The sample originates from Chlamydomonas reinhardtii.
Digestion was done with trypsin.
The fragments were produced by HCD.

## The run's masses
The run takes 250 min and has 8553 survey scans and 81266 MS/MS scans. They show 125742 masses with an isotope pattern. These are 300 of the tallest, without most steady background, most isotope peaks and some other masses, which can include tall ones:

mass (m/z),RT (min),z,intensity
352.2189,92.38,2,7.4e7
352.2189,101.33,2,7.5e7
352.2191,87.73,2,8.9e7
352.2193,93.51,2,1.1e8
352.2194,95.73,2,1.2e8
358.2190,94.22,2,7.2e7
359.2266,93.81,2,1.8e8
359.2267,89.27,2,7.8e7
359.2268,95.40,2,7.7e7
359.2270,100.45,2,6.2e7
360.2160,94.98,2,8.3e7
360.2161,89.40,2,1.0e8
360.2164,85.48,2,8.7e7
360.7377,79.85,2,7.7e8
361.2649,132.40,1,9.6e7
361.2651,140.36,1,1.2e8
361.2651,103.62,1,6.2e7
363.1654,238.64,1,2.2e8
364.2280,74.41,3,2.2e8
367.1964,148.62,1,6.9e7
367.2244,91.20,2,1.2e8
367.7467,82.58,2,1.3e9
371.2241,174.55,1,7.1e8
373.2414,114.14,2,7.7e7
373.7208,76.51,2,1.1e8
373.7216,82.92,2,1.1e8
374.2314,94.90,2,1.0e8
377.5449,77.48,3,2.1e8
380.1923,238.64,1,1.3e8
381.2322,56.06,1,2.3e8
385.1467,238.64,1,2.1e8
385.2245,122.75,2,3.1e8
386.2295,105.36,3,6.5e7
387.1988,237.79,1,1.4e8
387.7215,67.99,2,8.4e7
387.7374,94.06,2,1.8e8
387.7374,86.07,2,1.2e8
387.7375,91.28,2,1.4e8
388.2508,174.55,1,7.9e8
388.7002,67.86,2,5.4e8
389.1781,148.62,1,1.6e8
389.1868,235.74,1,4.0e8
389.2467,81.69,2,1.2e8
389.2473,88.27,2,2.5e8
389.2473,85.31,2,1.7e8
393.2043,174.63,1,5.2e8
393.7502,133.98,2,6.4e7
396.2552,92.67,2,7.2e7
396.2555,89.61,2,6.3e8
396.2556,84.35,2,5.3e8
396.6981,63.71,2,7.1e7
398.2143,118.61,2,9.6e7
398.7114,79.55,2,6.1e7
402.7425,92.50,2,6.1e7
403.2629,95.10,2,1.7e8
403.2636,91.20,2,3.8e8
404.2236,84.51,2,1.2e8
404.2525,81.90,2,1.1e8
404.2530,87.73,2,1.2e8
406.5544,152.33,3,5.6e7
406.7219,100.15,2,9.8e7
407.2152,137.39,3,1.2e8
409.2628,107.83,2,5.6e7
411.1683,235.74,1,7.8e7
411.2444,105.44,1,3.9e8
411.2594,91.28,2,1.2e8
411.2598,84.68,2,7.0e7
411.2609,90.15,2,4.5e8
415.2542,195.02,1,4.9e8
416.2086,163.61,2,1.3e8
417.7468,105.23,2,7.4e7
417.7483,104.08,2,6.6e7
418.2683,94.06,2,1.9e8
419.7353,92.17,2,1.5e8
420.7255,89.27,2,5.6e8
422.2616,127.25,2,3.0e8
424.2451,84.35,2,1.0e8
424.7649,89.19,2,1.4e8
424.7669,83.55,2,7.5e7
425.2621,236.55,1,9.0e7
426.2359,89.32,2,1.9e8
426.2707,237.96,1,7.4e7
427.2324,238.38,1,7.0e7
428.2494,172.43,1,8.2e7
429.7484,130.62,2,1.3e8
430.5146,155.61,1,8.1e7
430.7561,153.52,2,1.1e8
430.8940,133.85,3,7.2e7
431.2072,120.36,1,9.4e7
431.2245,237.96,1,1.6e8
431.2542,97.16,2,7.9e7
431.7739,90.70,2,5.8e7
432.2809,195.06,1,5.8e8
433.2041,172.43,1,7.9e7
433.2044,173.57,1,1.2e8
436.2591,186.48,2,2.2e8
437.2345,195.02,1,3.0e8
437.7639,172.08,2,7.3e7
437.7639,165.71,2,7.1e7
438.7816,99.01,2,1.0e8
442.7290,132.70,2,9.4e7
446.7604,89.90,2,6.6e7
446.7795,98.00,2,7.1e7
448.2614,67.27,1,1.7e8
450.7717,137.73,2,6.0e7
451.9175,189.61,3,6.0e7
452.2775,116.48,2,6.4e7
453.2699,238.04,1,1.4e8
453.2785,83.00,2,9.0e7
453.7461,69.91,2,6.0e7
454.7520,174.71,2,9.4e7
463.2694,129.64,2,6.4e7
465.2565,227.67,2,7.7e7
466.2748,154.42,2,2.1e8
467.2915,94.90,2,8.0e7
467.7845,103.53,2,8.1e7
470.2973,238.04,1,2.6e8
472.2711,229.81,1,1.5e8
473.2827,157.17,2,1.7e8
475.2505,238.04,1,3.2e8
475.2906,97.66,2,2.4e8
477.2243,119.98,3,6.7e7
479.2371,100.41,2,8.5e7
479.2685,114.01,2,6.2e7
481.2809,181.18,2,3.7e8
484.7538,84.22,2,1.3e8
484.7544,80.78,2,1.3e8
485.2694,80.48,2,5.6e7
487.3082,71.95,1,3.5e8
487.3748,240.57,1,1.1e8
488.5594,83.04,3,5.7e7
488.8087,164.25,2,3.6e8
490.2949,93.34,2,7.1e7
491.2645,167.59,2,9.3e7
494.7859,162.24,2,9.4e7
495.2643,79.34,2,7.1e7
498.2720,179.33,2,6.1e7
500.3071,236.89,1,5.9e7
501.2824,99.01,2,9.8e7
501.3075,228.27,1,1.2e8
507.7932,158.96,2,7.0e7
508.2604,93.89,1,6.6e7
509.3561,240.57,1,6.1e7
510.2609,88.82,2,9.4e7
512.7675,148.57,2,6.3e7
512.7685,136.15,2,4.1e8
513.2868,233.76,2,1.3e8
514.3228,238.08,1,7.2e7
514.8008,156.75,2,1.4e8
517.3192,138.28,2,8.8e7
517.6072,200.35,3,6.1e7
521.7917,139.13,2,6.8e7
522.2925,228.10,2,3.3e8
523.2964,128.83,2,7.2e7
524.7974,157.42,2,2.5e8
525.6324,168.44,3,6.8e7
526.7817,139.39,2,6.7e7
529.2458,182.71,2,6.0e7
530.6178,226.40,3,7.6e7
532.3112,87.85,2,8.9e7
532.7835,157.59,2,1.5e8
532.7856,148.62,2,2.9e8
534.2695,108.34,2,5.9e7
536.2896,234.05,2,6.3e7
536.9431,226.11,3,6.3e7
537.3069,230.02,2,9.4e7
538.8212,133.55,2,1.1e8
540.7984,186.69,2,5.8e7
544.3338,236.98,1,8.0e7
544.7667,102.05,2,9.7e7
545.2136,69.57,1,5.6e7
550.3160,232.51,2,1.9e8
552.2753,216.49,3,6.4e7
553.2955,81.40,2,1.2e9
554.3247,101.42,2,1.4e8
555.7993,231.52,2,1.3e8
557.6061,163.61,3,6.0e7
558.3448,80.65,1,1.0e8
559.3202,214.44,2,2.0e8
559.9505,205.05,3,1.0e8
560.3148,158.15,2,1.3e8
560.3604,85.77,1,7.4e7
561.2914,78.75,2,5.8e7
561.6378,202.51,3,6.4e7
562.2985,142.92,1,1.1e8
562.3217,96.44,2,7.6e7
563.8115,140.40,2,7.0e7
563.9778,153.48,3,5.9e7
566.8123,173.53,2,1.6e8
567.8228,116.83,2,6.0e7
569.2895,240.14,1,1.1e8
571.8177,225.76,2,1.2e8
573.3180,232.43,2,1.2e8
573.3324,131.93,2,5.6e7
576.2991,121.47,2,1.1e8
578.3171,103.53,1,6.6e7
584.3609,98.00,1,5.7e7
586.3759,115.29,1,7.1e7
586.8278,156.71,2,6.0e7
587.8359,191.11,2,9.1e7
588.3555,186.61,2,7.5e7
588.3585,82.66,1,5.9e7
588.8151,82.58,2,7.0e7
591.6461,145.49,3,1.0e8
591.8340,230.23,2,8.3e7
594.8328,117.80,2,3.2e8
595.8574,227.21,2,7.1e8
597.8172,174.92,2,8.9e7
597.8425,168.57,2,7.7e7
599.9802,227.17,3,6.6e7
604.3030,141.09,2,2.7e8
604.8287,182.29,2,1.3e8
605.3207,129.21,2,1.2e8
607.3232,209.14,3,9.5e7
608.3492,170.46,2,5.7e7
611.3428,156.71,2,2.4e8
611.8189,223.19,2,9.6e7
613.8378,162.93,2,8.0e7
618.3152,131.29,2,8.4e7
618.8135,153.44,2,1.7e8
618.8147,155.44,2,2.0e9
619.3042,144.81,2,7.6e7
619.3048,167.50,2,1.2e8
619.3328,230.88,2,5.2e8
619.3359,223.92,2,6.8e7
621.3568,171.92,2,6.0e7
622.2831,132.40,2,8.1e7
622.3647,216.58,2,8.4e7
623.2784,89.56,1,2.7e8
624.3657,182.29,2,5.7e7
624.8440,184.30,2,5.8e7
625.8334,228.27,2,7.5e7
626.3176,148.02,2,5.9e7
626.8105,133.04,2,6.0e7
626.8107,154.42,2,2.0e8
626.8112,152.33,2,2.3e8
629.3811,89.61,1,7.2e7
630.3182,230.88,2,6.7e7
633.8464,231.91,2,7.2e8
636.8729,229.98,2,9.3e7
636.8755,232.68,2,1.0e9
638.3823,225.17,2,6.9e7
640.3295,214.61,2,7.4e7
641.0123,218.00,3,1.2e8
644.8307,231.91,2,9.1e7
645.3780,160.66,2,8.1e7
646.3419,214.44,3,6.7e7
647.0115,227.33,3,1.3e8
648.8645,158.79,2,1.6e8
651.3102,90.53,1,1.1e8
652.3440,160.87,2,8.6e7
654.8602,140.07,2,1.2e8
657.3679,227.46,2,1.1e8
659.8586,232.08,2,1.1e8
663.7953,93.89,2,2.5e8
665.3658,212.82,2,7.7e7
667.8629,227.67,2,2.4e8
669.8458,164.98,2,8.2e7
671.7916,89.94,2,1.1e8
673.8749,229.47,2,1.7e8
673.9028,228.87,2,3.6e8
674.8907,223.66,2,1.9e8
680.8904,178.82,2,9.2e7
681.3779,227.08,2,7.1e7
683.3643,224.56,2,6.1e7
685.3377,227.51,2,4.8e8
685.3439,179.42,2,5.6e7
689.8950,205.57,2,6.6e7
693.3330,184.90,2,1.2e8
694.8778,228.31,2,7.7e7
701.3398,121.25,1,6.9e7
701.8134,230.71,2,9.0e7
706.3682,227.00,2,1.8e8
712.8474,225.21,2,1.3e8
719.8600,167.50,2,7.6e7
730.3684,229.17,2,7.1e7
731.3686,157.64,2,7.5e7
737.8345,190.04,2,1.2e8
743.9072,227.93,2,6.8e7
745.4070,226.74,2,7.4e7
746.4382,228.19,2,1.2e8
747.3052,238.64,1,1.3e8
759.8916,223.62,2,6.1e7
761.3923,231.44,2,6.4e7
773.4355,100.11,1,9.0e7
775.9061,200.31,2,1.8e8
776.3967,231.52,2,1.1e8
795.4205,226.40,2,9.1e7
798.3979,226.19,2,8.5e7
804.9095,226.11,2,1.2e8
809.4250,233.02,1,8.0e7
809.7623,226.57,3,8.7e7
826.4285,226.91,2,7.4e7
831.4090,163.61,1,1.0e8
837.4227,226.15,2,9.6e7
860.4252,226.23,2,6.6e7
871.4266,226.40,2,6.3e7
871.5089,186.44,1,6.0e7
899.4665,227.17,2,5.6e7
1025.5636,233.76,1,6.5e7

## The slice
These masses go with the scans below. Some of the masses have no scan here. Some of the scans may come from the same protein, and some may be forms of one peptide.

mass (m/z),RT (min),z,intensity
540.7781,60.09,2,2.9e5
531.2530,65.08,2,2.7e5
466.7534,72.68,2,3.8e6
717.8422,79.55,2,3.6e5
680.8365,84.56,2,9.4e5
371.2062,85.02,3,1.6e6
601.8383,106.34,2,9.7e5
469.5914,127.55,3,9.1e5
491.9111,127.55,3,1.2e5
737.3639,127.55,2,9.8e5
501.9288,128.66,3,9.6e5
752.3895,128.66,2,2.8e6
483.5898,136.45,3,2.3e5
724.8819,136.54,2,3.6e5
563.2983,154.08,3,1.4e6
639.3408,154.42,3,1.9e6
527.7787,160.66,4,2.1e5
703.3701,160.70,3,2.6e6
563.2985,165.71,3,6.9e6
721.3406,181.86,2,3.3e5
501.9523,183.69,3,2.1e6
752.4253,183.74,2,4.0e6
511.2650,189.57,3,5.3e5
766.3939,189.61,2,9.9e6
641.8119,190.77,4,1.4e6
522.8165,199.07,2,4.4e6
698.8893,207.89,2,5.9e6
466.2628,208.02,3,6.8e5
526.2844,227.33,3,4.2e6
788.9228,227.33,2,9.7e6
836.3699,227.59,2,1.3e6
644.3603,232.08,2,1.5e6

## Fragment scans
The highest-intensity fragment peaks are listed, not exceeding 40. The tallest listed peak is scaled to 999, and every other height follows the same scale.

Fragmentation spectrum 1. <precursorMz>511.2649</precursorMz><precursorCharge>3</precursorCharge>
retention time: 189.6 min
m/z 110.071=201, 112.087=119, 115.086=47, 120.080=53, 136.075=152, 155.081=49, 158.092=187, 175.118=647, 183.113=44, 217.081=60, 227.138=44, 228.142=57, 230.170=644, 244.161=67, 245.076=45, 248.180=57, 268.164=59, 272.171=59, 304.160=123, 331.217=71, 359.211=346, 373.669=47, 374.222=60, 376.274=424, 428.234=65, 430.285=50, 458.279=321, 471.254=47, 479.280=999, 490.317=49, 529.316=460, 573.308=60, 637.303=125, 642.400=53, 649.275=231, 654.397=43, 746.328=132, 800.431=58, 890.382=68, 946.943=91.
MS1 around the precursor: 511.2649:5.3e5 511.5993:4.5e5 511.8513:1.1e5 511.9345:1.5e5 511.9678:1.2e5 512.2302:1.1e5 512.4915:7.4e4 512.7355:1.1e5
Likeliest peptide: [+229.1629]-EVALSGPSEEER
Confidence in the match: very high
Protein: Uncharacterized protein (CHLRE_15g639100v5, A0A2K3CWR1)
Peak labels:
y1 175.118
y2 304.160
y5 649.275
y6 746.328
y6^2 373.669
y8 890.382
b1 359.211
b2 458.279
b3 529.316
b4 642.400
y1-17 158.092
a1 331.217
a2 430.285
internal-GP 155.081
internal-SE 217.081
immonium R-17 112.087
intact tag 230.170

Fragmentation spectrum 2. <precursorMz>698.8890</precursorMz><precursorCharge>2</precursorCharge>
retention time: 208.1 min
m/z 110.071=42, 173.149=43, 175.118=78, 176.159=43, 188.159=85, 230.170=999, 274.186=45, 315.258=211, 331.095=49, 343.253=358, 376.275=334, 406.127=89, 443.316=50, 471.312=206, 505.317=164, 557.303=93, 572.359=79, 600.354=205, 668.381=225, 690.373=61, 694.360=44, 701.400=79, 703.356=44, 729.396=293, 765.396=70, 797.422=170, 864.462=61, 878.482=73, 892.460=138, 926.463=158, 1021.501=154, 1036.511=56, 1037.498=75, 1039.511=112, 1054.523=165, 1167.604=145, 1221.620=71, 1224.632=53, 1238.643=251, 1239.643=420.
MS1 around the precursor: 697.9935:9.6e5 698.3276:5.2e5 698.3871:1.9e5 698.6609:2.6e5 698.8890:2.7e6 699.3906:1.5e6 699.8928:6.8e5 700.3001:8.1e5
Likeliest peptide: [+229.1629]-LQEEYEK[+229.1629]
Confidence in the match: very high
Protein: Uncharacterized protein (CHLRE_15g639100v5, A0A2K3CWR1)
Peak labels:
y1 376.275
y2 505.317
y3 668.381
y4 797.422
y5 926.463
y6 1054.523
b1 343.253
b2 471.312
b3 600.354
b4 729.396
b5 892.460
b6 1021.501
y6-18 1036.511
y6-17 1037.498
a1 315.258
a2 443.316
a3 572.359
a4 701.400
a5 864.462
p-17^2 690.373
intact tag 230.170

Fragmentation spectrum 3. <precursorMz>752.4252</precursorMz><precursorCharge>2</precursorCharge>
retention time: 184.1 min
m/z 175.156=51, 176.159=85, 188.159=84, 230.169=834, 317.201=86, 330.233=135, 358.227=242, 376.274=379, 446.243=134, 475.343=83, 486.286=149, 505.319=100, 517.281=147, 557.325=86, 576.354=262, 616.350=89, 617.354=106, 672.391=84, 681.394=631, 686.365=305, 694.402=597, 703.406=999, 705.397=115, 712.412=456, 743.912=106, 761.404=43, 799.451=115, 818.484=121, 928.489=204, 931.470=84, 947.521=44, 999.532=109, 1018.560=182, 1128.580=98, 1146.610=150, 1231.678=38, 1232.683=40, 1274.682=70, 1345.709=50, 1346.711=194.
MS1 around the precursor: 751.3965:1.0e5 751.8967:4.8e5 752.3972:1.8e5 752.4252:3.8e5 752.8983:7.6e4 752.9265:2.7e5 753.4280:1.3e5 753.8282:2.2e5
Likeliest peptide: [+229.1629]-QQAELEAEK[+229.1629]
Confidence in the match: very high
Protein: Uncharacterized protein (CHLRE_15g639100v5, A0A2K3CWR1)
Peak labels:
y1 376.274
y2 505.319
y3 576.354
y4 705.397
y5 818.484
y6 947.521
y7 1018.560
y8 1146.610
b1 358.227
b2 486.286
b3 557.325
b4 686.365
b5 799.451
b6 928.489
b7 999.532
b8 1128.580
a1 330.233
p-17^2 743.912
intact tag 230.169

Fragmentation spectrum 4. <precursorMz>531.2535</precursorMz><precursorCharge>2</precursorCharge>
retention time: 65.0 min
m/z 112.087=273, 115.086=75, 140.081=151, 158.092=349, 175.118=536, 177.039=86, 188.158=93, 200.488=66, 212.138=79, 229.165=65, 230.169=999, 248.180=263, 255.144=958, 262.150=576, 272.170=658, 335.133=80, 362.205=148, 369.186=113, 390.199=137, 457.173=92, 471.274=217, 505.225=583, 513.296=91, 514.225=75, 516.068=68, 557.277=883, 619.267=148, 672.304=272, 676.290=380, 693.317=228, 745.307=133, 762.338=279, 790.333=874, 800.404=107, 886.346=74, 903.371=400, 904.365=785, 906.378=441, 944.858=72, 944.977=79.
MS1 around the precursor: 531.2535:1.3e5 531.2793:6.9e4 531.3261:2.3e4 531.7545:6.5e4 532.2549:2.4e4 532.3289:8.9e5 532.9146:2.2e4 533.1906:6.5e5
Likeliest peptide: [+229.1629]-C[+57.0215]DGGGNPR
Confidence in the match: very high
Protein: PAS domain-containing protein (CHLRE_10g429750v5, A0A2K3D9S2)
Peak labels:
y1 175.118
y2 272.170
y6 557.277
y7 672.304
b1 390.199
b2 505.225
b4 619.267
b5 676.290
b6 790.333
y1-17 158.092
y2-17 255.144
y3-17 369.186
a1 362.205
a6 762.338
immonium R-17 112.087
intact tag 230.169

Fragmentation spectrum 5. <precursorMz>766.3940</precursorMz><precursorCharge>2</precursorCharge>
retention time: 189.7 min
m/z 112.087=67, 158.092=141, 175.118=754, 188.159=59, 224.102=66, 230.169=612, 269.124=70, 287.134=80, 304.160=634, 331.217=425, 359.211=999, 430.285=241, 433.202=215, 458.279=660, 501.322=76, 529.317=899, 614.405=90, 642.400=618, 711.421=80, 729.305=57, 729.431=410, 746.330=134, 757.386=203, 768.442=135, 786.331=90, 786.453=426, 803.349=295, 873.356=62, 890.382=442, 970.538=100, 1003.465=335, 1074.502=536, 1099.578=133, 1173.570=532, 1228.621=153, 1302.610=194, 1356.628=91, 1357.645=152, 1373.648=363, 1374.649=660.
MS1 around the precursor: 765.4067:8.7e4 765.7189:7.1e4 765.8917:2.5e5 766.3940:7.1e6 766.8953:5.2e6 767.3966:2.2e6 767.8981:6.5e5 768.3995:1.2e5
The same neutral mass as scan 1, at another charge and at about the same time. The peaks in common include scan 1's b1, b2, b3, b4, y1, y2, y6 and y8.
Likeliest peptide: [+229.1629]-EVALSGPSEEER
Confidence in the match: very high
Protein: Uncharacterized protein (CHLRE_15g639100v5, A0A2K3CWR1)
Peak labels:
y1 175.118
y2 304.160
y3 433.202
y6 746.330
y7 803.349
y8 890.382
y9 1003.465
y10 1074.502
y11 1173.570
b1 359.211
b2 458.279
b3 529.317
b4 642.400
b5 729.431
b6 786.453
b8 970.538
b9 1099.578
b10 1228.621
y1-17 158.092
y2-17 287.134
y6-17 729.305
y7-17 786.331
y8-17 873.356
b5-18 711.421
b6-18 768.442
a1 331.217
a2 430.285
a3 501.322
a4 614.405
p-18^2 757.386
immonium R-17 112.087
intact tag 230.169

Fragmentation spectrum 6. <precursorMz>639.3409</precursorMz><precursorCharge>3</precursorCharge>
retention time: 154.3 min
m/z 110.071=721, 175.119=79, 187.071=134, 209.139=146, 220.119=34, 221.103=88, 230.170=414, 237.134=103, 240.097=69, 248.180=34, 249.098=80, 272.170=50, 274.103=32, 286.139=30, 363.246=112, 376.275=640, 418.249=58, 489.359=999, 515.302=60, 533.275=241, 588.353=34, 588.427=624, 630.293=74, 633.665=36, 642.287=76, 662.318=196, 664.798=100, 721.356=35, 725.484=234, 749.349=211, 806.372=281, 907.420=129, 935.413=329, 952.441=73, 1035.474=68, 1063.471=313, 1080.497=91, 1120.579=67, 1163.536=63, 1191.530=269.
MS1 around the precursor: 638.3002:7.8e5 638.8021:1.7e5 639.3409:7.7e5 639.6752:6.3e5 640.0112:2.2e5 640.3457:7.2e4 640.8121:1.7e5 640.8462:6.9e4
Likeliest peptide: [+229.1629]-STDESGEQQHVIK[+229.1629]
Confidence in the match: very high
Protein: PAS domain-containing protein (CHLRE_10g429750v5, A0A2K3D9S2)
Peak labels:
y1 376.275
y2 489.359
y3 588.427
y4 725.484
y4^2 363.246
b2 418.249
b3 533.275
b4 662.318
b5 749.349
b6 806.372
b7 935.413
b8 1063.471
b9 1191.530
b10^2 664.798
a5 721.356
a7 907.420
a8 1035.474
a9 1163.536
p-17^3 633.665
internal-GE 187.071
internal-HV-28 209.139
internal-HV 237.134
internal-ESG 274.103
immonium H 110.071
intact tag 230.170

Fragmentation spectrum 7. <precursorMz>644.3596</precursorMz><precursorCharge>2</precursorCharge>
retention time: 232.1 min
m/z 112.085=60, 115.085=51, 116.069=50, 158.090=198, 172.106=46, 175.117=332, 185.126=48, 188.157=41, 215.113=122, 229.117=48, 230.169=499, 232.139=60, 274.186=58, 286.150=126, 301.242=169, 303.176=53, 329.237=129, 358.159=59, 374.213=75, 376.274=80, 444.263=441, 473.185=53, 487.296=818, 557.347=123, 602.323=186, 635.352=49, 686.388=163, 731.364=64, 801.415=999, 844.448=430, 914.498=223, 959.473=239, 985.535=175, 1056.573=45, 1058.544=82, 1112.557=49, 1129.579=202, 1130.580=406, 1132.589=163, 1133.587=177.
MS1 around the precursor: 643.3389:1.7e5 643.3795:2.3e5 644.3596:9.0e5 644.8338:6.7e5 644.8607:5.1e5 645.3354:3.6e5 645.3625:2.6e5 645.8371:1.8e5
Likeliest peptide: [+229.1629]-VDLEDLAAGR
Confidence in the match: very high
Protein: PAS domain-containing protein (CHLRE_10g429750v5, A0A2K3D9S2)
Peak labels:
y1 175.117
y2 232.139
y3 303.176
y4 374.213
y5 487.296
y6 602.323
y7 731.364
y8 844.448
y9 959.473
b1 329.237
b2 444.263
b3 557.347
b4 686.388
b5 801.415
b6 914.498
b7 985.535
b8 1056.573
y1-17 158.090
y2-17 215.113
y3-17 286.150
a1 301.242
p-18^2 635.352
internal-LA 185.126
internal-DL 229.117
internal-DLE 358.159
internal-DLED 473.185
immonium R-17 112.085
intact tag 230.169

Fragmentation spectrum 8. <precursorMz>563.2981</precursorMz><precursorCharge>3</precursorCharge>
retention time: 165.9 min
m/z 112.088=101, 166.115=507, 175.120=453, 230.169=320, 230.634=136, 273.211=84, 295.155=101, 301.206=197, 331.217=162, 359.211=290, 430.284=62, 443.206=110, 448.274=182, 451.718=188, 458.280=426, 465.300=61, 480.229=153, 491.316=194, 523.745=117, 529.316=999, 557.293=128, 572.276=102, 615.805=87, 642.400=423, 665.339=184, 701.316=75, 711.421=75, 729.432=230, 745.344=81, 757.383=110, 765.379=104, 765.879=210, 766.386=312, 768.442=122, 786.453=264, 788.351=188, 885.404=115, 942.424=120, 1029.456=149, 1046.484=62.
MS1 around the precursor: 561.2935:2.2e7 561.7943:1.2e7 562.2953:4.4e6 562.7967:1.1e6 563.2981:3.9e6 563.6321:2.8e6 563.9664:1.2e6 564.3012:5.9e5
Against scan 5, the neutral mass is about 156.10 Da heavier. Shared peaks include scan 5's b1, b2, b3, b4, b5, b6 and y1. Shifted by that mass: that scan's y8 to 1046.484 (y9 here).
Likeliest peptide: [+229.1629]-EVALSGPSEEERR
Confidence in the match: very high
Protein: Uncharacterized protein (CHLRE_15g639100v5, A0A2K3CWR1)
Peak labels:
y1 175.120
y2 331.217
y2^2 166.115
y3^2 230.634
y4^2 295.155
y7^2 451.718
y8^2 480.229
y9 1046.484
y9^2 523.745
y11^2 615.805
y12^2 665.339
b1 359.211
b2 458.280
b3 529.316
b4 642.400
b5 729.432
b6 786.453
b12^2 757.383
y4-17 572.276
y5-17 701.316
y6-17 788.351
y7-17 885.404
y7-17^2 443.206
y8-17 942.424
y9-17 1029.456
b5-18 711.421
b6-18 768.442
a2 430.284
p-18^3 557.293
immonium R-17 112.088
intact tag 230.169

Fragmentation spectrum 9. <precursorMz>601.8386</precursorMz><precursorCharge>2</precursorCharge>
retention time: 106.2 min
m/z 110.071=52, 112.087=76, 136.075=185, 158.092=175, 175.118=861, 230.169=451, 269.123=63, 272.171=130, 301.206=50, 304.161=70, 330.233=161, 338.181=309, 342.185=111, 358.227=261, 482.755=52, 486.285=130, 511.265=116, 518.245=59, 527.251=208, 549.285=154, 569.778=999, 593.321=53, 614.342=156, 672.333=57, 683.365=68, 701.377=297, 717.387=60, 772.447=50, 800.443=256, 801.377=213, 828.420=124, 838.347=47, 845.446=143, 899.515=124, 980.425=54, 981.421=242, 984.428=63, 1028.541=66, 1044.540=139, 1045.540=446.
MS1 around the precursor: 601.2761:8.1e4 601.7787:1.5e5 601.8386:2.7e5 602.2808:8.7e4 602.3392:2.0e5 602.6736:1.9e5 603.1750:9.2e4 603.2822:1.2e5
Likeliest peptide: [+229.1629]-QQQSVVER
Confidence in the match: high
Protein: Uncharacterized protein (CHLRE_03g201600v5, A0A2K3DZC0)
Peak labels:
y1 175.118
y2 304.161
y6 717.387
y7 845.446
b1 358.227
b2 486.285
b3 614.342
b4 701.377
b5 800.443
b6 899.515
y1-17 158.092
y7-17 828.420
b4-18 683.365
a1 330.233
a5 772.447
p-17^2 593.321
immonium R-17 112.087
intact tag 230.169

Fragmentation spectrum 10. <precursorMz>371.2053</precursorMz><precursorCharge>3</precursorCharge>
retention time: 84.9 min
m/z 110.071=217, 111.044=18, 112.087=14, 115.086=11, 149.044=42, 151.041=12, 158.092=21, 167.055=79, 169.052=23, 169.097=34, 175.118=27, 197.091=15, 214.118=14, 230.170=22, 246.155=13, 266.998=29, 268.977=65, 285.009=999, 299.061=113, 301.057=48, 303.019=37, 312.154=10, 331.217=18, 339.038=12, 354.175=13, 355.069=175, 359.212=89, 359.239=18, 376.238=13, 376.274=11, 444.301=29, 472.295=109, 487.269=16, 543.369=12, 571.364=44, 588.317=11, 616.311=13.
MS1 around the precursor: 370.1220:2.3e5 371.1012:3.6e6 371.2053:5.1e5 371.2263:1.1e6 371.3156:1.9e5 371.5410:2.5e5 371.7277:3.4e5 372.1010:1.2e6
Likeliest peptide: [+229.1629]-EQEHLAR
Confidence in the match: moderate
Protein: PAS domain-containing protein (CHLRE_10g429750v5, A0A2K3D9S2), if the peptide is right
Peak labels:
y1 175.118
y2 246.155
y3 359.239
b1 359.212
b2 487.269
b3 616.311
y1-17 158.092
a1 331.217
a3 588.317
immonium H 110.071
immonium R-17 112.087
intact tag 230.170

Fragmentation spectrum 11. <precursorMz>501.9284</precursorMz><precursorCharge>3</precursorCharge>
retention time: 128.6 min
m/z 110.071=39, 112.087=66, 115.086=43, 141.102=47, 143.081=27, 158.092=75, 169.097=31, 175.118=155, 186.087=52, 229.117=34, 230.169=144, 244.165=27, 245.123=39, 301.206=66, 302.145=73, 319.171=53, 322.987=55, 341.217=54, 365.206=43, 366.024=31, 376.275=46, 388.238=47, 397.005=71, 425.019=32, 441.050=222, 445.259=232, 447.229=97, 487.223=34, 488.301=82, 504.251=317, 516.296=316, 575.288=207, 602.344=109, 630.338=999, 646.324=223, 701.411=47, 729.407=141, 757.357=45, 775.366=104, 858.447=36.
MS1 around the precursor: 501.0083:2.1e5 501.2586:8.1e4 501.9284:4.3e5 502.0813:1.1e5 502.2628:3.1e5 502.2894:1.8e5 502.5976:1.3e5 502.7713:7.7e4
Likeliest peptide: [+229.1629]-ASGANVEAAGGAGSR
Confidence in the match: very high
Protein: Uncharacterized protein (CHLRE_15g639100v5, A0A2K3CWR1)
Peak labels:
y1 175.118
y3 319.171
y5 447.229
y6 504.251
y7 575.288
y8 646.324
y9 775.366
b1 301.206
b2 388.238
b3 445.259
b4 516.296
b5 630.338
b6 729.407
b7 858.447
y1-17 158.092
y2-17 245.123
y3-17 302.145
y6-17 487.223
y9-18 757.357
a4 488.301
a5 602.344
a6 701.411
internal-AA-28 115.086
internal-AA 143.081
internal-AN 186.087
internal-VE 229.117
immonium R-17 112.087
intact tag 230.169

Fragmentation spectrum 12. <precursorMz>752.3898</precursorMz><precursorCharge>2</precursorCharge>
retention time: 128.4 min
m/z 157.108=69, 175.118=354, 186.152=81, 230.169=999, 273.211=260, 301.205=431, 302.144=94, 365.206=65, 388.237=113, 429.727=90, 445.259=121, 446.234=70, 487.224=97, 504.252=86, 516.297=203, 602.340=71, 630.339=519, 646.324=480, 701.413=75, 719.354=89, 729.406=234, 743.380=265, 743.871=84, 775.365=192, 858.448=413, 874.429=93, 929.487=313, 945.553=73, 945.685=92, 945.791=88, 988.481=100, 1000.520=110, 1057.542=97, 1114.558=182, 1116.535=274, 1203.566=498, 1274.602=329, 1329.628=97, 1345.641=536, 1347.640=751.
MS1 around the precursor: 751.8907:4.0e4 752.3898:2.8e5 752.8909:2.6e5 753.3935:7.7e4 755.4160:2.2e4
Same neutral mass as scan 11, at another charge and at about the same time. Shared peaks include that scan's b4, b5, b6, b7, y1, y6, y8 and y9.
Likeliest peptide: [+229.1629]-ASGANVEAAGGAGSR
Confidence in the match: very high
Protein: Uncharacterized protein (CHLRE_15g639100v5, A0A2K3CWR1)
Peak labels:
y1 175.118
y6 504.252
y8 646.324
y9 775.365
y10 874.429
y11 988.481
y13 1116.535
y14 1203.566
b1 301.205
b2 388.237
b3 445.259
b4 516.297
b5 630.339
b6 729.406
b7 858.448
b8 929.487
b9 1000.520
b10 1057.542
b11 1114.558
y1-18 157.108
y3-17 302.144
y6-17 487.224
a1 273.211
a5 602.340
a6 701.413
p-18^2 743.380
p-17^2 743.871
intact tag 230.169

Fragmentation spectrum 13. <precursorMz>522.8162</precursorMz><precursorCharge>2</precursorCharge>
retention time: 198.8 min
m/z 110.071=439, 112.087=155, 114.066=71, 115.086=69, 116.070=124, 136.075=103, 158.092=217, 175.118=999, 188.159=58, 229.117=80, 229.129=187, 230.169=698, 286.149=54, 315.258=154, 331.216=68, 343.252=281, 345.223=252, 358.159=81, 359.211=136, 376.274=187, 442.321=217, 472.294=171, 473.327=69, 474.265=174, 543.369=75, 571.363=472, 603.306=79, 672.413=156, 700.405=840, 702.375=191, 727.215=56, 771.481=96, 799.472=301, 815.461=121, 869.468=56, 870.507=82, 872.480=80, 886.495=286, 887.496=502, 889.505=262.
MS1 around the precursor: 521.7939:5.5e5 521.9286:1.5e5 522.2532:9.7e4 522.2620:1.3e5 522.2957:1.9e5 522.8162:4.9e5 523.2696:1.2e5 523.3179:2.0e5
Likeliest peptide: [+229.1629]-LVEEVAR
Confidence in the match: very high
Protein: PAS domain-containing protein (CHLRE_10g429750v5, A0A2K3D9S2)
Peak labels:
y1 175.118
y3 345.223
y4 474.265
y5 603.306
y6 702.375
b1 343.252
b2 442.321
b3 571.363
b4 700.405
b5 799.472
b6 870.507
y1-17 158.092
y2-17 229.129
a1 315.258
a3 543.369
a4 672.413
a5 771.481
internal-VE 229.117
internal-VEE 358.159
immonium R-17 112.087
intact tag 230.169

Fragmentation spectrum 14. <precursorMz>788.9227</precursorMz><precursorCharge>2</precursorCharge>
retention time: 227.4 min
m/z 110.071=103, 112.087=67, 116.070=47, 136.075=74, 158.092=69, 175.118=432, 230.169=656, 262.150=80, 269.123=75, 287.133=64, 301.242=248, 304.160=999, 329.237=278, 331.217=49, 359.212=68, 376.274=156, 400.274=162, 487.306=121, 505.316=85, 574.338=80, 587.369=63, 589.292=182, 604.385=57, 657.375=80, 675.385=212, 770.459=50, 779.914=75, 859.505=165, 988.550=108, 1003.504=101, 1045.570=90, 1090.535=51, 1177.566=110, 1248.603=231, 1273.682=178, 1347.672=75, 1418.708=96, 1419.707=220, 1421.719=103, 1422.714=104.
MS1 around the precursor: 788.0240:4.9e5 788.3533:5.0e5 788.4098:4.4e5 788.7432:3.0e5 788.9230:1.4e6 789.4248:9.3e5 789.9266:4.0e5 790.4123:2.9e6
Likeliest peptide: [+229.1629]-VASSTLAEGLDER
Confidence in the match: very high
Protein: PAS domain-containing protein (CHLRE_10g429750v5, A0A2K3D9S2)
Peak labels:
y1 175.118
y2 304.160
y5 589.292
y9 1003.504
y10 1090.535
y11 1177.566
y12 1248.603
b1 329.237
b2 400.274
b3 487.306
b4 574.338
b5 675.385
b7 859.505
b8 988.550
b9 1045.570
b11 1273.682
y1-17 158.092
y2-17 287.133
b5-18 657.375
b6-18 770.459
a1 301.242
p-18^2 779.914
immonium R-17 112.087
intact tag 230.169

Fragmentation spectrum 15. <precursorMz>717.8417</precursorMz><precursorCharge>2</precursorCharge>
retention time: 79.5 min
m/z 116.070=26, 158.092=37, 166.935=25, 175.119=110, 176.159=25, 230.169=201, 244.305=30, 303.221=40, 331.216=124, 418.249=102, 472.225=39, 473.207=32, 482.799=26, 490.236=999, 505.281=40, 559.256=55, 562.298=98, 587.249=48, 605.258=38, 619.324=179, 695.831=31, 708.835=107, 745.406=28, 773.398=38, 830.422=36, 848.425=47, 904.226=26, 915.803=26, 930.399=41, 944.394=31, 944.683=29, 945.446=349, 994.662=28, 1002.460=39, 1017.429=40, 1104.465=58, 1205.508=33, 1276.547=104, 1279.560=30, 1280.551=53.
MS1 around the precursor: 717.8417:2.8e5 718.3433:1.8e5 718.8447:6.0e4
Likeliest peptide: [+229.1629]-TSSGGPGGN[+0.9840]GSNGR
Confidence in the match: very high
Protein: PAS domain-containing protein (CHLRE_10g429750v5, A0A2K3D9S2)
Peak labels:
y1 175.119
y5 490.236
y6 605.258
y11 930.399
y12 1017.429
y13 1104.465
b1 331.216
b2 418.249
b3 505.281
b4 562.298
b5 619.324
b7 773.398
b8 830.422
b9 945.446
b10 1002.460
y1-17 158.092
y5-18 472.225
y5-17 473.207
y6-18 587.249
a1 303.221
a7 745.406
p-18^2 708.835
intact tag 230.169

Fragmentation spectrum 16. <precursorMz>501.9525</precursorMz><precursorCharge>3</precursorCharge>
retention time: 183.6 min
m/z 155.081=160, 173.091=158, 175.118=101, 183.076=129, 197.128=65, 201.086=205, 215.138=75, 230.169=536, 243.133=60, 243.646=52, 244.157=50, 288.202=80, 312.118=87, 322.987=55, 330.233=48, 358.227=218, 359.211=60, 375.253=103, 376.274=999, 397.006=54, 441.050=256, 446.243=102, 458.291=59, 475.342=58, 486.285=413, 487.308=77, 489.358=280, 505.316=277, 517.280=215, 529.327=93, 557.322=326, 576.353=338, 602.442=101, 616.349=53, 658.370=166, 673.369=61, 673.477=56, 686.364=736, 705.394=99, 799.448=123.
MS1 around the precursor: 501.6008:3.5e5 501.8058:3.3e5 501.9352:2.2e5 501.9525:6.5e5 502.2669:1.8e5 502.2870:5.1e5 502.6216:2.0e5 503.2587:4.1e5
The same neutral mass as scan 3, at another charge. The peaks in common include that scan's b2, b3, b4, b5, y1, y2, y3 and y4.
Likeliest peptide: [+229.1629]-QQAELEAEK[+229.1629]
Confidence in the match: very high
Protein: Uncharacterized protein (CHLRE_15g639100v5, A0A2K3CWR1)
Peak labels:
y1 376.274
y2 505.316
y3 576.353
y4 705.394
b1 358.227
b2 486.285
b3 557.322
b4 686.364
b5 799.448
y2-18 487.308
y2-18^2 244.157
a1 330.233
a2 458.291
a3 529.327
a4 658.370
internal-AE-28 173.091
internal-AE-18 183.076
internal-AE 201.086
internal-EL-28 215.138
internal-EL 243.133
intact tag 230.169

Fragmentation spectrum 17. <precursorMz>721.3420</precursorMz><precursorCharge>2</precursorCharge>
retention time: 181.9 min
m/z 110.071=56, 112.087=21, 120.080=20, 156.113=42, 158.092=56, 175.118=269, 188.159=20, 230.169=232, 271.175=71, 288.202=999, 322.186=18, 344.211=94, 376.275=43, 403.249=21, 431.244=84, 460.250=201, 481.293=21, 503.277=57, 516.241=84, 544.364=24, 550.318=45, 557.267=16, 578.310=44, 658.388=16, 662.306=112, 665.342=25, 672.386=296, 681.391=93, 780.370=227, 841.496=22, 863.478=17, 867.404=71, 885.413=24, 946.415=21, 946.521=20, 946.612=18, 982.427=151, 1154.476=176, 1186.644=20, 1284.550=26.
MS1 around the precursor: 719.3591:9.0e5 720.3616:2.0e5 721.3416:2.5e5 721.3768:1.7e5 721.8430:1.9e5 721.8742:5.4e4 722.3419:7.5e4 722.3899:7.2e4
Likeliest peptide: [+229.1629]-NSFSDSN[+0.9840]GDLR
Confidence in the match: very high
Protein: PAS domain-containing protein (CHLRE_10g429750v5, A0A2K3D9S2)
Peak labels:
y1 175.118
y2 288.202
y4 460.250
y6 662.306
b1 344.211
b2 431.244
b3 578.310
b4 665.342
b5 780.370
b6 867.404
b7 982.427
b9 1154.476
y1-17 158.092
y2-17 271.175
y5-18 557.267
a2 403.249
a3 550.318
immonium R-17 112.087
immonium F 120.080
intact tag 230.169

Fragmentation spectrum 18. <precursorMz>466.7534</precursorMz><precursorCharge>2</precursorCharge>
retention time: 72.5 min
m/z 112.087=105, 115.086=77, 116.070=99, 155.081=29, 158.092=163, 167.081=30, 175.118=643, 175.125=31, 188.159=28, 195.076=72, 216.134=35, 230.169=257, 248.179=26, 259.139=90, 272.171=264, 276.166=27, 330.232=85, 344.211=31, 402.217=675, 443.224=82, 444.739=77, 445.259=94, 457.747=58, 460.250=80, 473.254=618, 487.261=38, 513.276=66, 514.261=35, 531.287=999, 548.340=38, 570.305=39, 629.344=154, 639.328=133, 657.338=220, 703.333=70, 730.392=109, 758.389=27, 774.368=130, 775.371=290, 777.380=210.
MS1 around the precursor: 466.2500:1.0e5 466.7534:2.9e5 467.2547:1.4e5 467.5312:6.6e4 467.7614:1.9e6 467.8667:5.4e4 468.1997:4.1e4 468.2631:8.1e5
Likeliest peptide: [+229.1629]-GDAPSTR
Confidence in the match: very high
Protein: PAS domain-containing protein (CHLRE_10g429750v5, A0A2K3D9S2)
Peak labels:
y1 175.118
y2 276.166
y4 460.250
y5 531.287
b2 402.217
b3 473.254
b4 570.305
b5 657.338
b6 758.389
y1-17 158.092
y2-17 259.139
y4-17 443.224
y5-18 513.276
y5-17 514.261
b5-18 639.328
a3 445.259
a5 629.344
a6 730.392
p-18^2 457.747
immonium R-17 112.087
intact tag 230.169

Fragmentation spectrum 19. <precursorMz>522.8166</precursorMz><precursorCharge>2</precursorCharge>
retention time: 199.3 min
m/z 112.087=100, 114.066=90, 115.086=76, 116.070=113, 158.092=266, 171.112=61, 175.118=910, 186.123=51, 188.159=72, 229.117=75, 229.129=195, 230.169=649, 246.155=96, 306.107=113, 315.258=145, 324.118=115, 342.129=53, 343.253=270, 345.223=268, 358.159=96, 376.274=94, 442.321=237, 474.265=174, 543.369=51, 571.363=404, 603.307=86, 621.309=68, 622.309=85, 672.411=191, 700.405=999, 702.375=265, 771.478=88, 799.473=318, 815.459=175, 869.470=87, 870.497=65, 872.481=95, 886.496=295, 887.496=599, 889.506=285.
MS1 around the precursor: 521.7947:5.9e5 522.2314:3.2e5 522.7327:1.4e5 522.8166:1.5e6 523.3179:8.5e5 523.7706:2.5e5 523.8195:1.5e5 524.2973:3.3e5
The same precursor as scan 13. Shared peaks include scan 13's b3, b4, b5, y1, y3, y4, y5 and y6.
Likeliest peptide: [+229.1629]-LVEEVAR
Confidence in the match: very high
Protein: PAS domain-containing protein (CHLRE_10g429750v5, A0A2K3D9S2)
Peak labels:
y1 175.118
y2 246.155
y3 345.223
y4 474.265
y5 603.307
y6 702.375
b1 343.253
b2 442.321
b3 571.363
b4 700.405
b5 799.473
y1-17 158.092
y2-17 229.129
a1 315.258
a3 543.369
a4 672.411
a5 771.478
internal-VA 171.112
internal-VE 229.117
internal-VEE 358.159
immonium R-17 112.087
intact tag 230.169

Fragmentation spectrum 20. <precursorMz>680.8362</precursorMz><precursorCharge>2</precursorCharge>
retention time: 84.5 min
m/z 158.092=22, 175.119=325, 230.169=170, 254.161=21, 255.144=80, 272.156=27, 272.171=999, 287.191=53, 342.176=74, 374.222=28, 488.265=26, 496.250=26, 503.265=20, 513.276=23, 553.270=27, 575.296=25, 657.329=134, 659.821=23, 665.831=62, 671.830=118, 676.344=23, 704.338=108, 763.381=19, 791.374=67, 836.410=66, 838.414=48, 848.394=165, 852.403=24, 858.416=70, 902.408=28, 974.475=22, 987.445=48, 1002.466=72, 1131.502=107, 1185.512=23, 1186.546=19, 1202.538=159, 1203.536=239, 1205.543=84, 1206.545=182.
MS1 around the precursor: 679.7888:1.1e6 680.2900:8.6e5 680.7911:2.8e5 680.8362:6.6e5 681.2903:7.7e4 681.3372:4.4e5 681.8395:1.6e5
Likeliest peptide: [+229.1629]-GSGGSESGPGPSR
Confidence in the match: very high
Protein: PAS domain-containing protein (CHLRE_10g429750v5, A0A2K3D9S2)
Peak labels:
y1 175.119
y5 513.276
y7 657.329
y11 987.445
b1 287.191
b2 374.222
b4 488.265
b5 575.296
b6 704.338
b7 791.374
b8 848.394
b10 1002.466
b12 1186.546
y1-17 158.092
y3-17 342.176
y5-17 496.250
y6-17 553.270
a6 676.344
a7 763.381
a10 974.475
p-18^2 671.830
intact tag 230.169

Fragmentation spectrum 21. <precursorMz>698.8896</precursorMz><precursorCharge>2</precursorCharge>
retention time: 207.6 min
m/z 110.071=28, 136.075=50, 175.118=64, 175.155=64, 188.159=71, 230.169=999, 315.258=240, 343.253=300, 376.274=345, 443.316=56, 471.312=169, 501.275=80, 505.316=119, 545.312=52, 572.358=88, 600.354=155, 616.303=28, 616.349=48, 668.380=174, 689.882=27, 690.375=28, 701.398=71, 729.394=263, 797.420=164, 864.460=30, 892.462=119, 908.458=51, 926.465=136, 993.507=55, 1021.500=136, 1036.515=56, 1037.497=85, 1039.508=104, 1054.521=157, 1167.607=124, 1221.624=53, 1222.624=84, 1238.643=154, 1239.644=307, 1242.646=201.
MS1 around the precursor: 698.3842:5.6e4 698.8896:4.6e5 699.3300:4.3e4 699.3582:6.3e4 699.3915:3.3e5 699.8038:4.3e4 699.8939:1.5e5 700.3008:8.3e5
Same precursor as scan 2. The peaks in common include that scan's b5, b6, y1, y2, y3, y4, y5 and y6.
Likeliest peptide: [+229.1629]-LQEEYEK[+229.1629]
Confidence in the match: very high
Protein: Uncharacterized protein (CHLRE_15g639100v5, A0A2K3CWR1)
Peak labels:
y1 376.274
y2 505.316
y3 668.380
y4 797.420
y5 926.465
y6 1054.521
b1 343.253
b2 471.312
b3 600.354
b4 729.394
b5 892.462
b6 1021.500
y5-18 908.458
y6-18 1036.515
y6-17 1037.497
a1 315.258
a2 443.316
a3 572.358
a4 701.398
a5 864.460
a6 993.507
p-18^2 689.882
p-17^2 690.375
immonium Y 136.075
intact tag 230.169

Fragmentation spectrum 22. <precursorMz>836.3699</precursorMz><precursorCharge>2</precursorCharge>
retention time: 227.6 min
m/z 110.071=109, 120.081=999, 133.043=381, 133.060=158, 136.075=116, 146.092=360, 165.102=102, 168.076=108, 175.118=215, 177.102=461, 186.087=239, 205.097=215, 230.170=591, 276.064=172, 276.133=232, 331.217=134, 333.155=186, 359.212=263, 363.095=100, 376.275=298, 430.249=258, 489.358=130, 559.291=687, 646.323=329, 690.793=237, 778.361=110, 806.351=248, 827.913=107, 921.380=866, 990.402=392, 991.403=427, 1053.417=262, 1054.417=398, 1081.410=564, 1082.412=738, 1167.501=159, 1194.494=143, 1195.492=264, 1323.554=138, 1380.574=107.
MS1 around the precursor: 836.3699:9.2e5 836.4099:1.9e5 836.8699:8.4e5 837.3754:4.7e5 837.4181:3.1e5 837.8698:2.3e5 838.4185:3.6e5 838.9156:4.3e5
Likeliest peptide: not identified

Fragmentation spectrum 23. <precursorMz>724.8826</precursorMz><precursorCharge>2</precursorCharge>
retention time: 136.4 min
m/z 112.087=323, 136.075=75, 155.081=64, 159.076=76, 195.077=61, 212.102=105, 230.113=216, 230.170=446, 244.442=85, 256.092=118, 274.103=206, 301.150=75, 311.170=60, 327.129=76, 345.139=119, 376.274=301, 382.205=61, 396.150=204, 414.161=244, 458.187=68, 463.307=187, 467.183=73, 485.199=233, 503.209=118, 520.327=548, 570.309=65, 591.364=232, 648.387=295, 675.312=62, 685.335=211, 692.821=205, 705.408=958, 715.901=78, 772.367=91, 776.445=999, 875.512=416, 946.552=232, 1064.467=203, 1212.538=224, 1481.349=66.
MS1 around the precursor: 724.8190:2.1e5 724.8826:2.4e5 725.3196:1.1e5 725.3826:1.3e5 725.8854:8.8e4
Likeliest peptide: ASDASAAVAGGAGSK[+229.1629]
Confidence in the match: very high
Protein: Uncharacterized protein (CHLRE_15g639100v5, A0A2K3CWR1)
Peak labels:
y1 376.274
y2 463.307
y3 520.327
y4 591.364
y5 648.387
y6 705.408
y7 776.445
y8 875.512
y9 946.552
b2 159.076
b3 274.103
b4 345.139
b6 503.209
b3-18 256.092
b4-18 327.129
b5-18 414.161
b6-18 485.199
internal-ASA-18 212.102
internal-ASA 230.113
internal-ASAA 301.150
intact tag 230.170

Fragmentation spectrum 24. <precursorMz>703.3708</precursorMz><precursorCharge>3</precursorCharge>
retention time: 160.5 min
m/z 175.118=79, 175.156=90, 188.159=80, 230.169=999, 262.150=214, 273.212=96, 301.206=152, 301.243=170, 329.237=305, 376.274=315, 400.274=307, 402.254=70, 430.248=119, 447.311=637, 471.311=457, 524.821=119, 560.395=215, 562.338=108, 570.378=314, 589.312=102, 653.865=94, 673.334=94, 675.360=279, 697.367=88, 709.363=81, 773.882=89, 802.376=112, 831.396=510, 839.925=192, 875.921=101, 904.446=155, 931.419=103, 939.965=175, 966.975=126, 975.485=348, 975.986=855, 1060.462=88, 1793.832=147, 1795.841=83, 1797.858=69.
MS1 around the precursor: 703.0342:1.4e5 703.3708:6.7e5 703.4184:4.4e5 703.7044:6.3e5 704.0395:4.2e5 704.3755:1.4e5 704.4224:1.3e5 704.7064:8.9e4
Likeliest peptide: [+229.1629]-AEGGEEEEK[+229.1629]EDAK[+229.1629]
Confidence in the match: very high
Protein: Uncharacterized protein (CHLRE_15g639100v5, A0A2K3CWR1)
Peak labels:
y1 376.274
y2 447.311
y3 562.338
y5^2 524.821
y7^2 653.865
y11^2 839.925
y12^2 904.446
b1 301.206
b2 430.248
b5 673.334
b6 802.376
b7 931.419
b8 1060.462
b9^2 709.363
b10^2 773.882
b11^2 831.396
a1 273.212
a2 402.254
p-18^3 697.367
intact tag 230.169

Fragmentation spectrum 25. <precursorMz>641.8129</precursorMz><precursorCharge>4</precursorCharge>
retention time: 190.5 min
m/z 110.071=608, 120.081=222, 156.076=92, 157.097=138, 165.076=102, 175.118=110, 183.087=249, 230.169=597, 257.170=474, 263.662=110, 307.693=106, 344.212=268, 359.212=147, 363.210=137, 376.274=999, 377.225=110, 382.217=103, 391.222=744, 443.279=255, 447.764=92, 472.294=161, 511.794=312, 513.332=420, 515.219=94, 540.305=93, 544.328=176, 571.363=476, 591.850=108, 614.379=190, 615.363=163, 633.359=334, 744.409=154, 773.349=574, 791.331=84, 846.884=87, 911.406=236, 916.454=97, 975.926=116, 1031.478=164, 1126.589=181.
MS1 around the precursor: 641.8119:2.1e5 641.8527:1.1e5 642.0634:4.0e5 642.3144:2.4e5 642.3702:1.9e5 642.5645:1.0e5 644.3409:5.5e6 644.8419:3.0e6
Likeliest peptide: [+229.1629]-NVTAEGDDERNDFEETHK[+229.1629]
Confidence in the match: very high
Protein: PAS domain-containing protein (CHLRE_10g429750v5, A0A2K3D9S2)
Peak labels:
y1 376.274
y2 513.332
y2^2 257.170
y3 614.379
y3^2 307.693
b1 344.212
b2 443.279
b3 544.328
b4 615.363
b5 744.409
b7 916.454
b8 1031.478
b12^2 773.349
b13^2 846.884
b14^2 911.406
b15^2 975.926
y4-18^2 363.210
internal-DERN 515.219
immonium H 110.071
immonium F 120.081
intact tag 230.169

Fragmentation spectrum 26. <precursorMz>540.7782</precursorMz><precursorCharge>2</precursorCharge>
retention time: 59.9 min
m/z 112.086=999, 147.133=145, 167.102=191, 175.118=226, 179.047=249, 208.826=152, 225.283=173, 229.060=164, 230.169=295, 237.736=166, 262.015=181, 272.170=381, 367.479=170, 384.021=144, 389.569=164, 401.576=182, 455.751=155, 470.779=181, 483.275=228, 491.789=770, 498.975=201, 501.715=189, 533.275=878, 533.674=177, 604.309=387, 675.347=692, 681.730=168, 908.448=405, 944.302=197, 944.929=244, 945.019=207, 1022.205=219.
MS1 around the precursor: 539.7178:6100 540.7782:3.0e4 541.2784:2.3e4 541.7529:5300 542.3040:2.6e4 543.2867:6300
Likeliest peptide: none found

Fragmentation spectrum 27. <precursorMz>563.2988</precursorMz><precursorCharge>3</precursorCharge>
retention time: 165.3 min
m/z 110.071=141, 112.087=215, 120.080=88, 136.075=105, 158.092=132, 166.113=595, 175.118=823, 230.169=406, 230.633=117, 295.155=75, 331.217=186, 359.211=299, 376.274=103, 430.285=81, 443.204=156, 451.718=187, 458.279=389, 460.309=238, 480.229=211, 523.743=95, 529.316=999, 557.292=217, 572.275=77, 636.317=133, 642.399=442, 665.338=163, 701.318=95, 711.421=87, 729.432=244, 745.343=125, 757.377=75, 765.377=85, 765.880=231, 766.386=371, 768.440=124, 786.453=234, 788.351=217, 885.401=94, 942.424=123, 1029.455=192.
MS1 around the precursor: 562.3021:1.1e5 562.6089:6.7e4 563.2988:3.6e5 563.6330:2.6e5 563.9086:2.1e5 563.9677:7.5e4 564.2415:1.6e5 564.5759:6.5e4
Same precursor as scan 8. Recurring here: that scan's y2, y2^2, y3^2, y4^2, y7^2, y8^2, y9^2 and y12^2.
Likeliest peptide: [+229.1629]-EVALSGPSEEERR
Confidence in the match: very high
Protein: Uncharacterized protein (CHLRE_15g639100v5, A0A2K3CWR1)
Peak labels:
y1 175.118
y2 331.217
y2^2 166.113
y3^2 230.633
y4^2 295.155
y7^2 451.718
y8^2 480.229
y9^2 523.743
y12^2 665.338
b1 359.211
b2 458.279
b3 529.316
b4 642.399
b5 729.432
b6 786.453
b12^2 757.377
y1-17 158.092
y4-17 572.275
y5-17 701.318
y6-17 788.351
y7-17 885.401
y7-17^2 443.204
y8-17 942.424
y9-17 1029.455
b5-18 711.421
b6-18 768.440
a2 430.285
p-18^3 557.292
immonium R-17 112.087
intact tag 230.169

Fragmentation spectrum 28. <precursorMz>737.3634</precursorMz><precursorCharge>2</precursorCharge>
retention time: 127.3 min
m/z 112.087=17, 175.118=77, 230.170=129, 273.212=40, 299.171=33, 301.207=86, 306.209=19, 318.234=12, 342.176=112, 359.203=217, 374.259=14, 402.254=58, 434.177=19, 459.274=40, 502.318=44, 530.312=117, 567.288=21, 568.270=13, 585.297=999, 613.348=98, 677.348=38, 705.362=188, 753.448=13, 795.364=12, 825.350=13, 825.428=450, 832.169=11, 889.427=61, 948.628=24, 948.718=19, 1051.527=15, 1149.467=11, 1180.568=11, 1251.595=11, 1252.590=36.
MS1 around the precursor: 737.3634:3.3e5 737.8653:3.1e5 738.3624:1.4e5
Likeliest peptide: [+229.1629]-ATGAM[+15.9949]PDPEPSR
Confidence in the match: very high
Protein: PAS domain-containing protein (CHLRE_10g429750v5, A0A2K3D9S2)
Peak labels:
y1 175.118
y3 359.203
y5 585.297
b1 301.207
b2 402.254
b3 459.274
b4 530.312
b5 677.348
b7 889.427
y3-17 342.176
y5-18 567.288
y5-17 568.270
b5-64 613.348
b7-64 825.428
b9-64 1051.527
a1 273.212
a2 374.259
a4 502.318
p-64^2 705.362
immonium R-17 112.087
intact tag 230.170

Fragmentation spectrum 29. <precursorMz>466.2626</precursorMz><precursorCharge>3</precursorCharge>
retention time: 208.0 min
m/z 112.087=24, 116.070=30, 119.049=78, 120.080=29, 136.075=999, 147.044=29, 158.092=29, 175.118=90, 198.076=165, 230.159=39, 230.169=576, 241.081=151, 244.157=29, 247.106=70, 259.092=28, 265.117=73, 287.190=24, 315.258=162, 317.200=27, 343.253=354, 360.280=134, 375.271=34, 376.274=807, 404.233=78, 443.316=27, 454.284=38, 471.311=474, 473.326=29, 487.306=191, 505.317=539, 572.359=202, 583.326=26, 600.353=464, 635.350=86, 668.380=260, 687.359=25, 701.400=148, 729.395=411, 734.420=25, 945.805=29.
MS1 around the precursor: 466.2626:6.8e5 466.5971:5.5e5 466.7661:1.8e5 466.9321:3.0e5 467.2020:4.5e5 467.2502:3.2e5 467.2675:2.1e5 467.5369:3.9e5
Same neutral mass as scan 21, at another charge and at about the same time. Shared peaks include scan 21's b1, b2, b3, b4, y1, y2 and y3.
Likeliest peptide: [+229.1629]-LQEEYEK[+229.1629]
Confidence in the match: very high
Protein: Uncharacterized protein (CHLRE_15g639100v5, A0A2K3CWR1)
Peak labels:
y1 376.274
y2 505.317
y3 668.380
b1 343.253
b2 471.311
b3 600.353
b4 729.395
y2-18 487.306
y2-18^2 244.157
b2-17 454.284
b3-17 583.326
a1 315.258
a2 443.316
a3 572.359
a4 701.400
internal-EE-18 241.081
internal-EE 259.092
immonium Y 136.075
intact tag 230.169

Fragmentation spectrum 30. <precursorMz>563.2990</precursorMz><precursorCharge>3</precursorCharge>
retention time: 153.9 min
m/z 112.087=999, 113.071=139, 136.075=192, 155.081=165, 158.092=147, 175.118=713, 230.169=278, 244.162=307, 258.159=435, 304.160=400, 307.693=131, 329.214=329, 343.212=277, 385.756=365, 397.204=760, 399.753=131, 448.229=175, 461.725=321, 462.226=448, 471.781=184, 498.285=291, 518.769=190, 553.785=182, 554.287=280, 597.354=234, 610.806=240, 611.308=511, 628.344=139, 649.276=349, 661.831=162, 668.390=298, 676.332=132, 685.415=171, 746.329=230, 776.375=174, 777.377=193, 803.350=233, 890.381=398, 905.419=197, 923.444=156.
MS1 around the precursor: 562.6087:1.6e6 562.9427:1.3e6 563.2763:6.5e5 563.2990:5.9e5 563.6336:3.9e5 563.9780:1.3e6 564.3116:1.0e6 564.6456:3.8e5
Compared with scan 5, this peptide measures about 156.10 Da heavier. Recurring here: scan 5's y1, y2, y6, y7 and y8. Shifted by that mass: that scan's b3 to 685.415 (b4 here).
Likeliest peptide: [+229.1629]-REVALSGPSEEER
Confidence in the match: very high
Protein: Uncharacterized protein (CHLRE_15g639100v5, A0A2K3CWR1)
Peak labels:
y1 175.118
y2 304.160
y5 649.276
y6 746.329
y7 803.350
y8 890.381
b2^2 258.159
b3^2 307.693
b4 685.415
b4^2 343.212
b5^2 399.753
b7^2 471.781
b10^2 628.344
y1-17 158.092
b2-17 498.285
b3-17 597.354
b4-17 668.390
internal-GP 155.081
immonium R-17 112.087
intact tag 230.169

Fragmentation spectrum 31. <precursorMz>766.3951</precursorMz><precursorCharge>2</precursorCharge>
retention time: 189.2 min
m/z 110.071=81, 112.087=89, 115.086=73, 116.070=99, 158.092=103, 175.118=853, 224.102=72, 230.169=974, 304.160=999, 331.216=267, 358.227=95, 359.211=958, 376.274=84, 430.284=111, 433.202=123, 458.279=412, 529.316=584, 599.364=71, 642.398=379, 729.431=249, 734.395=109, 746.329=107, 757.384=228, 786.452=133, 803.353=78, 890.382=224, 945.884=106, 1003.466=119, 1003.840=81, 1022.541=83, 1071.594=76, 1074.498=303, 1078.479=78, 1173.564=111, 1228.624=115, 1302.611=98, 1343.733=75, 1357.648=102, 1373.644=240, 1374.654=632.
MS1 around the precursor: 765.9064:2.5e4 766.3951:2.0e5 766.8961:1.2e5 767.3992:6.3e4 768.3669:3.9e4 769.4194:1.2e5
The same precursor as scan 5. The peaks in common include that scan's y2, y3, y6, y7, y8, y9, y10 and y11.
Likeliest peptide: [+229.1629]-EVALSGPSEEER
Confidence in the match: very high
Protein: Uncharacterized protein (CHLRE_15g639100v5, A0A2K3CWR1)
Peak labels:
y1 175.118
y2 304.160
y3 433.202
y6 746.329
y7 803.353
y8 890.382
y9 1003.466
y10 1074.498
y11 1173.564
b1 359.211
b2 458.279
b3 529.316
b4 642.398
b5 729.431
b6 786.452
b10 1228.624
y1-17 158.092
a1 331.216
a2 430.284
p-18^2 757.384
immonium R-17 112.087
intact tag 230.169

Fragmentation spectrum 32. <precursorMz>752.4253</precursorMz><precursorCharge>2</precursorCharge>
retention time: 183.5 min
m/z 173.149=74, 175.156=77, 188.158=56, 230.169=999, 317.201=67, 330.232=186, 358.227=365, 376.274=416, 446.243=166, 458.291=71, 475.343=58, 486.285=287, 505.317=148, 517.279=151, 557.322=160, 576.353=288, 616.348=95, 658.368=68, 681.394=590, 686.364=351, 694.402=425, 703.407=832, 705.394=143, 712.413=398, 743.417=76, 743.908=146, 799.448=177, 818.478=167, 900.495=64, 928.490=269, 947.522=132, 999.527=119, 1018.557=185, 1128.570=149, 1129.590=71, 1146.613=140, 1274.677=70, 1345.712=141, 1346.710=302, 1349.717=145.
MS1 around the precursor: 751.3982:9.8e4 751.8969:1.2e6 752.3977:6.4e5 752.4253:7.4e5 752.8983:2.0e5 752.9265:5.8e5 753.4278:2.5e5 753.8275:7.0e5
Same precursor as scan 3. The peaks in common include that scan's y1, y2, y3, y4, y5, y6, y7 and y8.
Likeliest peptide: [+229.1629]-QQAELEAEK[+229.1629]
Confidence in the match: very high
Protein: Uncharacterized protein (CHLRE_15g639100v5, A0A2K3CWR1)
Peak labels:
y1 376.274
y2 505.317
y3 576.353
y4 705.394
y5 818.478
y6 947.522
y7 1018.557
y8 1146.613
b1 358.227
b2 486.285
b3 557.322
b4 686.364
b5 799.448
b6 928.490
b7 999.527
b8 1128.570
y8-17 1129.590
a1 330.232
a2 458.291
a4 658.368
a6 900.495
p-18^2 743.417
p-17^2 743.908
intact tag 230.169

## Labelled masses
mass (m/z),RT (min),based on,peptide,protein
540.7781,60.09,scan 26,unassigned,-
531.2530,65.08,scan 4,[+229.1629]-C[+57.0215]DGGGNPR,PAS domain-containing protein (A0A2K3D9S2)
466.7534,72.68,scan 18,[+229.1629]-GDAPSTR,PAS domain-containing protein (A0A2K3D9S2)
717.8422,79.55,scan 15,[+229.1629]-TSSGGPGGN[+0.9840]GSNGR,PAS domain-containing protein (A0A2K3D9S2)
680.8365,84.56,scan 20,[+229.1629]-GSGGSESGPGPSR,PAS domain-containing protein (A0A2K3D9S2)
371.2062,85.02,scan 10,[+229.1629]-EQEHLAR (uncertain),"PAS domain-containing protein (A0A2K3D9S2), if the peptide is right"
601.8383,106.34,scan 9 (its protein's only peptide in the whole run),[+229.1629]-QQQSVVER,Uncharacterized protein (A0A2K3DZC0) (rests on one peptide)
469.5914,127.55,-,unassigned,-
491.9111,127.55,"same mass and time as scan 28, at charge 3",[+229.1629]-ATGAM[+15.9949]PDPEPSR,PAS domain-containing protein (A0A2K3D9S2)
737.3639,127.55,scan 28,[+229.1629]-ATGAM[+15.9949]PDPEPSR,PAS domain-containing protein (A0A2K3D9S2)
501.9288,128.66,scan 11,[+229.1629]-ASGANVEAAGGAGSR,Uncharacterized protein (A0A2K3CWR1)
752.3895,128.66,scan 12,[+229.1629]-ASGANVEAAGGAGSR,Uncharacterized protein (A0A2K3CWR1)
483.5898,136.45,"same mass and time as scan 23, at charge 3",ASDASAAVAGGAGSK[+229.1629],Uncharacterized protein (A0A2K3CWR1)
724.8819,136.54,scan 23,ASDASAAVAGGAGSK[+229.1629],Uncharacterized protein (A0A2K3CWR1)
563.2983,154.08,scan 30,[+229.1629]-REVALSGPSEEER,Uncharacterized protein (A0A2K3CWR1)
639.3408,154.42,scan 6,[+229.1629]-STDESGEQQHVIK[+229.1629],PAS domain-containing protein (A0A2K3D9S2)
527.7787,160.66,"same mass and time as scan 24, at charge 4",[+229.1629]-AEGGEEEEK[+229.1629]EDAK[+229.1629],Uncharacterized protein (A0A2K3CWR1)
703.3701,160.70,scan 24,[+229.1629]-AEGGEEEEK[+229.1629]EDAK[+229.1629],Uncharacterized protein (A0A2K3CWR1)
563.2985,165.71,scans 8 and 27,[+229.1629]-EVALSGPSEEERR,Uncharacterized protein (A0A2K3CWR1)
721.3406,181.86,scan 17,[+229.1629]-NSFSDSN[+0.9840]GDLR,PAS domain-containing protein (A0A2K3D9S2)
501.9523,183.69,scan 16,[+229.1629]-QQAELEAEK[+229.1629],Uncharacterized protein (A0A2K3CWR1)
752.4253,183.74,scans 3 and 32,[+229.1629]-QQAELEAEK[+229.1629],Uncharacterized protein (A0A2K3CWR1)
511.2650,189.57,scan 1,[+229.1629]-EVALSGPSEEER,Uncharacterized protein (A0A2K3CWR1)
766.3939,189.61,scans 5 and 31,[+229.1629]-EVALSGPSEEER,Uncharacterized protein (A0A2K3CWR1)
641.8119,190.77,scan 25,[+229.1629]-NVTAEGDDERNDFEETHK[+229.1629],PAS domain-containing protein (A0A2K3D9S2)
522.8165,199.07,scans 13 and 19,[+229.1629]-LVEEVAR,PAS domain-containing protein (A0A2K3D9S2)
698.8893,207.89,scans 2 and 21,[+229.1629]-LQEEYEK[+229.1629],Uncharacterized protein (A0A2K3CWR1)
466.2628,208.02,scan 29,[+229.1629]-LQEEYEK[+229.1629],Uncharacterized protein (A0A2K3CWR1)
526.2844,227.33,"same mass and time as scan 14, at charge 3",[+229.1629]-VASSTLAEGLDER,PAS domain-containing protein (A0A2K3D9S2)
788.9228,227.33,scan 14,[+229.1629]-VASSTLAEGLDER,PAS domain-containing protein (A0A2K3D9S2)
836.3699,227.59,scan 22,unassigned,-
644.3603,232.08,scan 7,[+229.1629]-VDLEDLAAGR,PAS domain-containing protein (A0A2K3D9S2)

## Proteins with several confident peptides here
- Scans 1, 2, 3, 5, 8, 11, 12, 16, 21, 23, 24, 27, 29, 30, 31 and 32: 8 peptides of Uncharacterized protein (CHLRE_15g639100v5, A0A2K3CWR1). These scans cover residues 354-367, 455-470, 770-784, 810-824 and 1055-1067 of its 1070 residues.
- Scans 4, 6, 7, 13, 14, 15, 17, 18, 19, 20, 25 and 28: 11 peptides of PAS domain-containing protein (CHLRE_10g429750v5, A0A2K3D9S2). These scans cover residues 12-24, 27-44, 788-794, 936-961, 1088-1097, 1780-1791, 1806-1816, 1847-1854, 2507-2520 and 2820-2826 of its 2865 residues. Scan 10 may belong here too.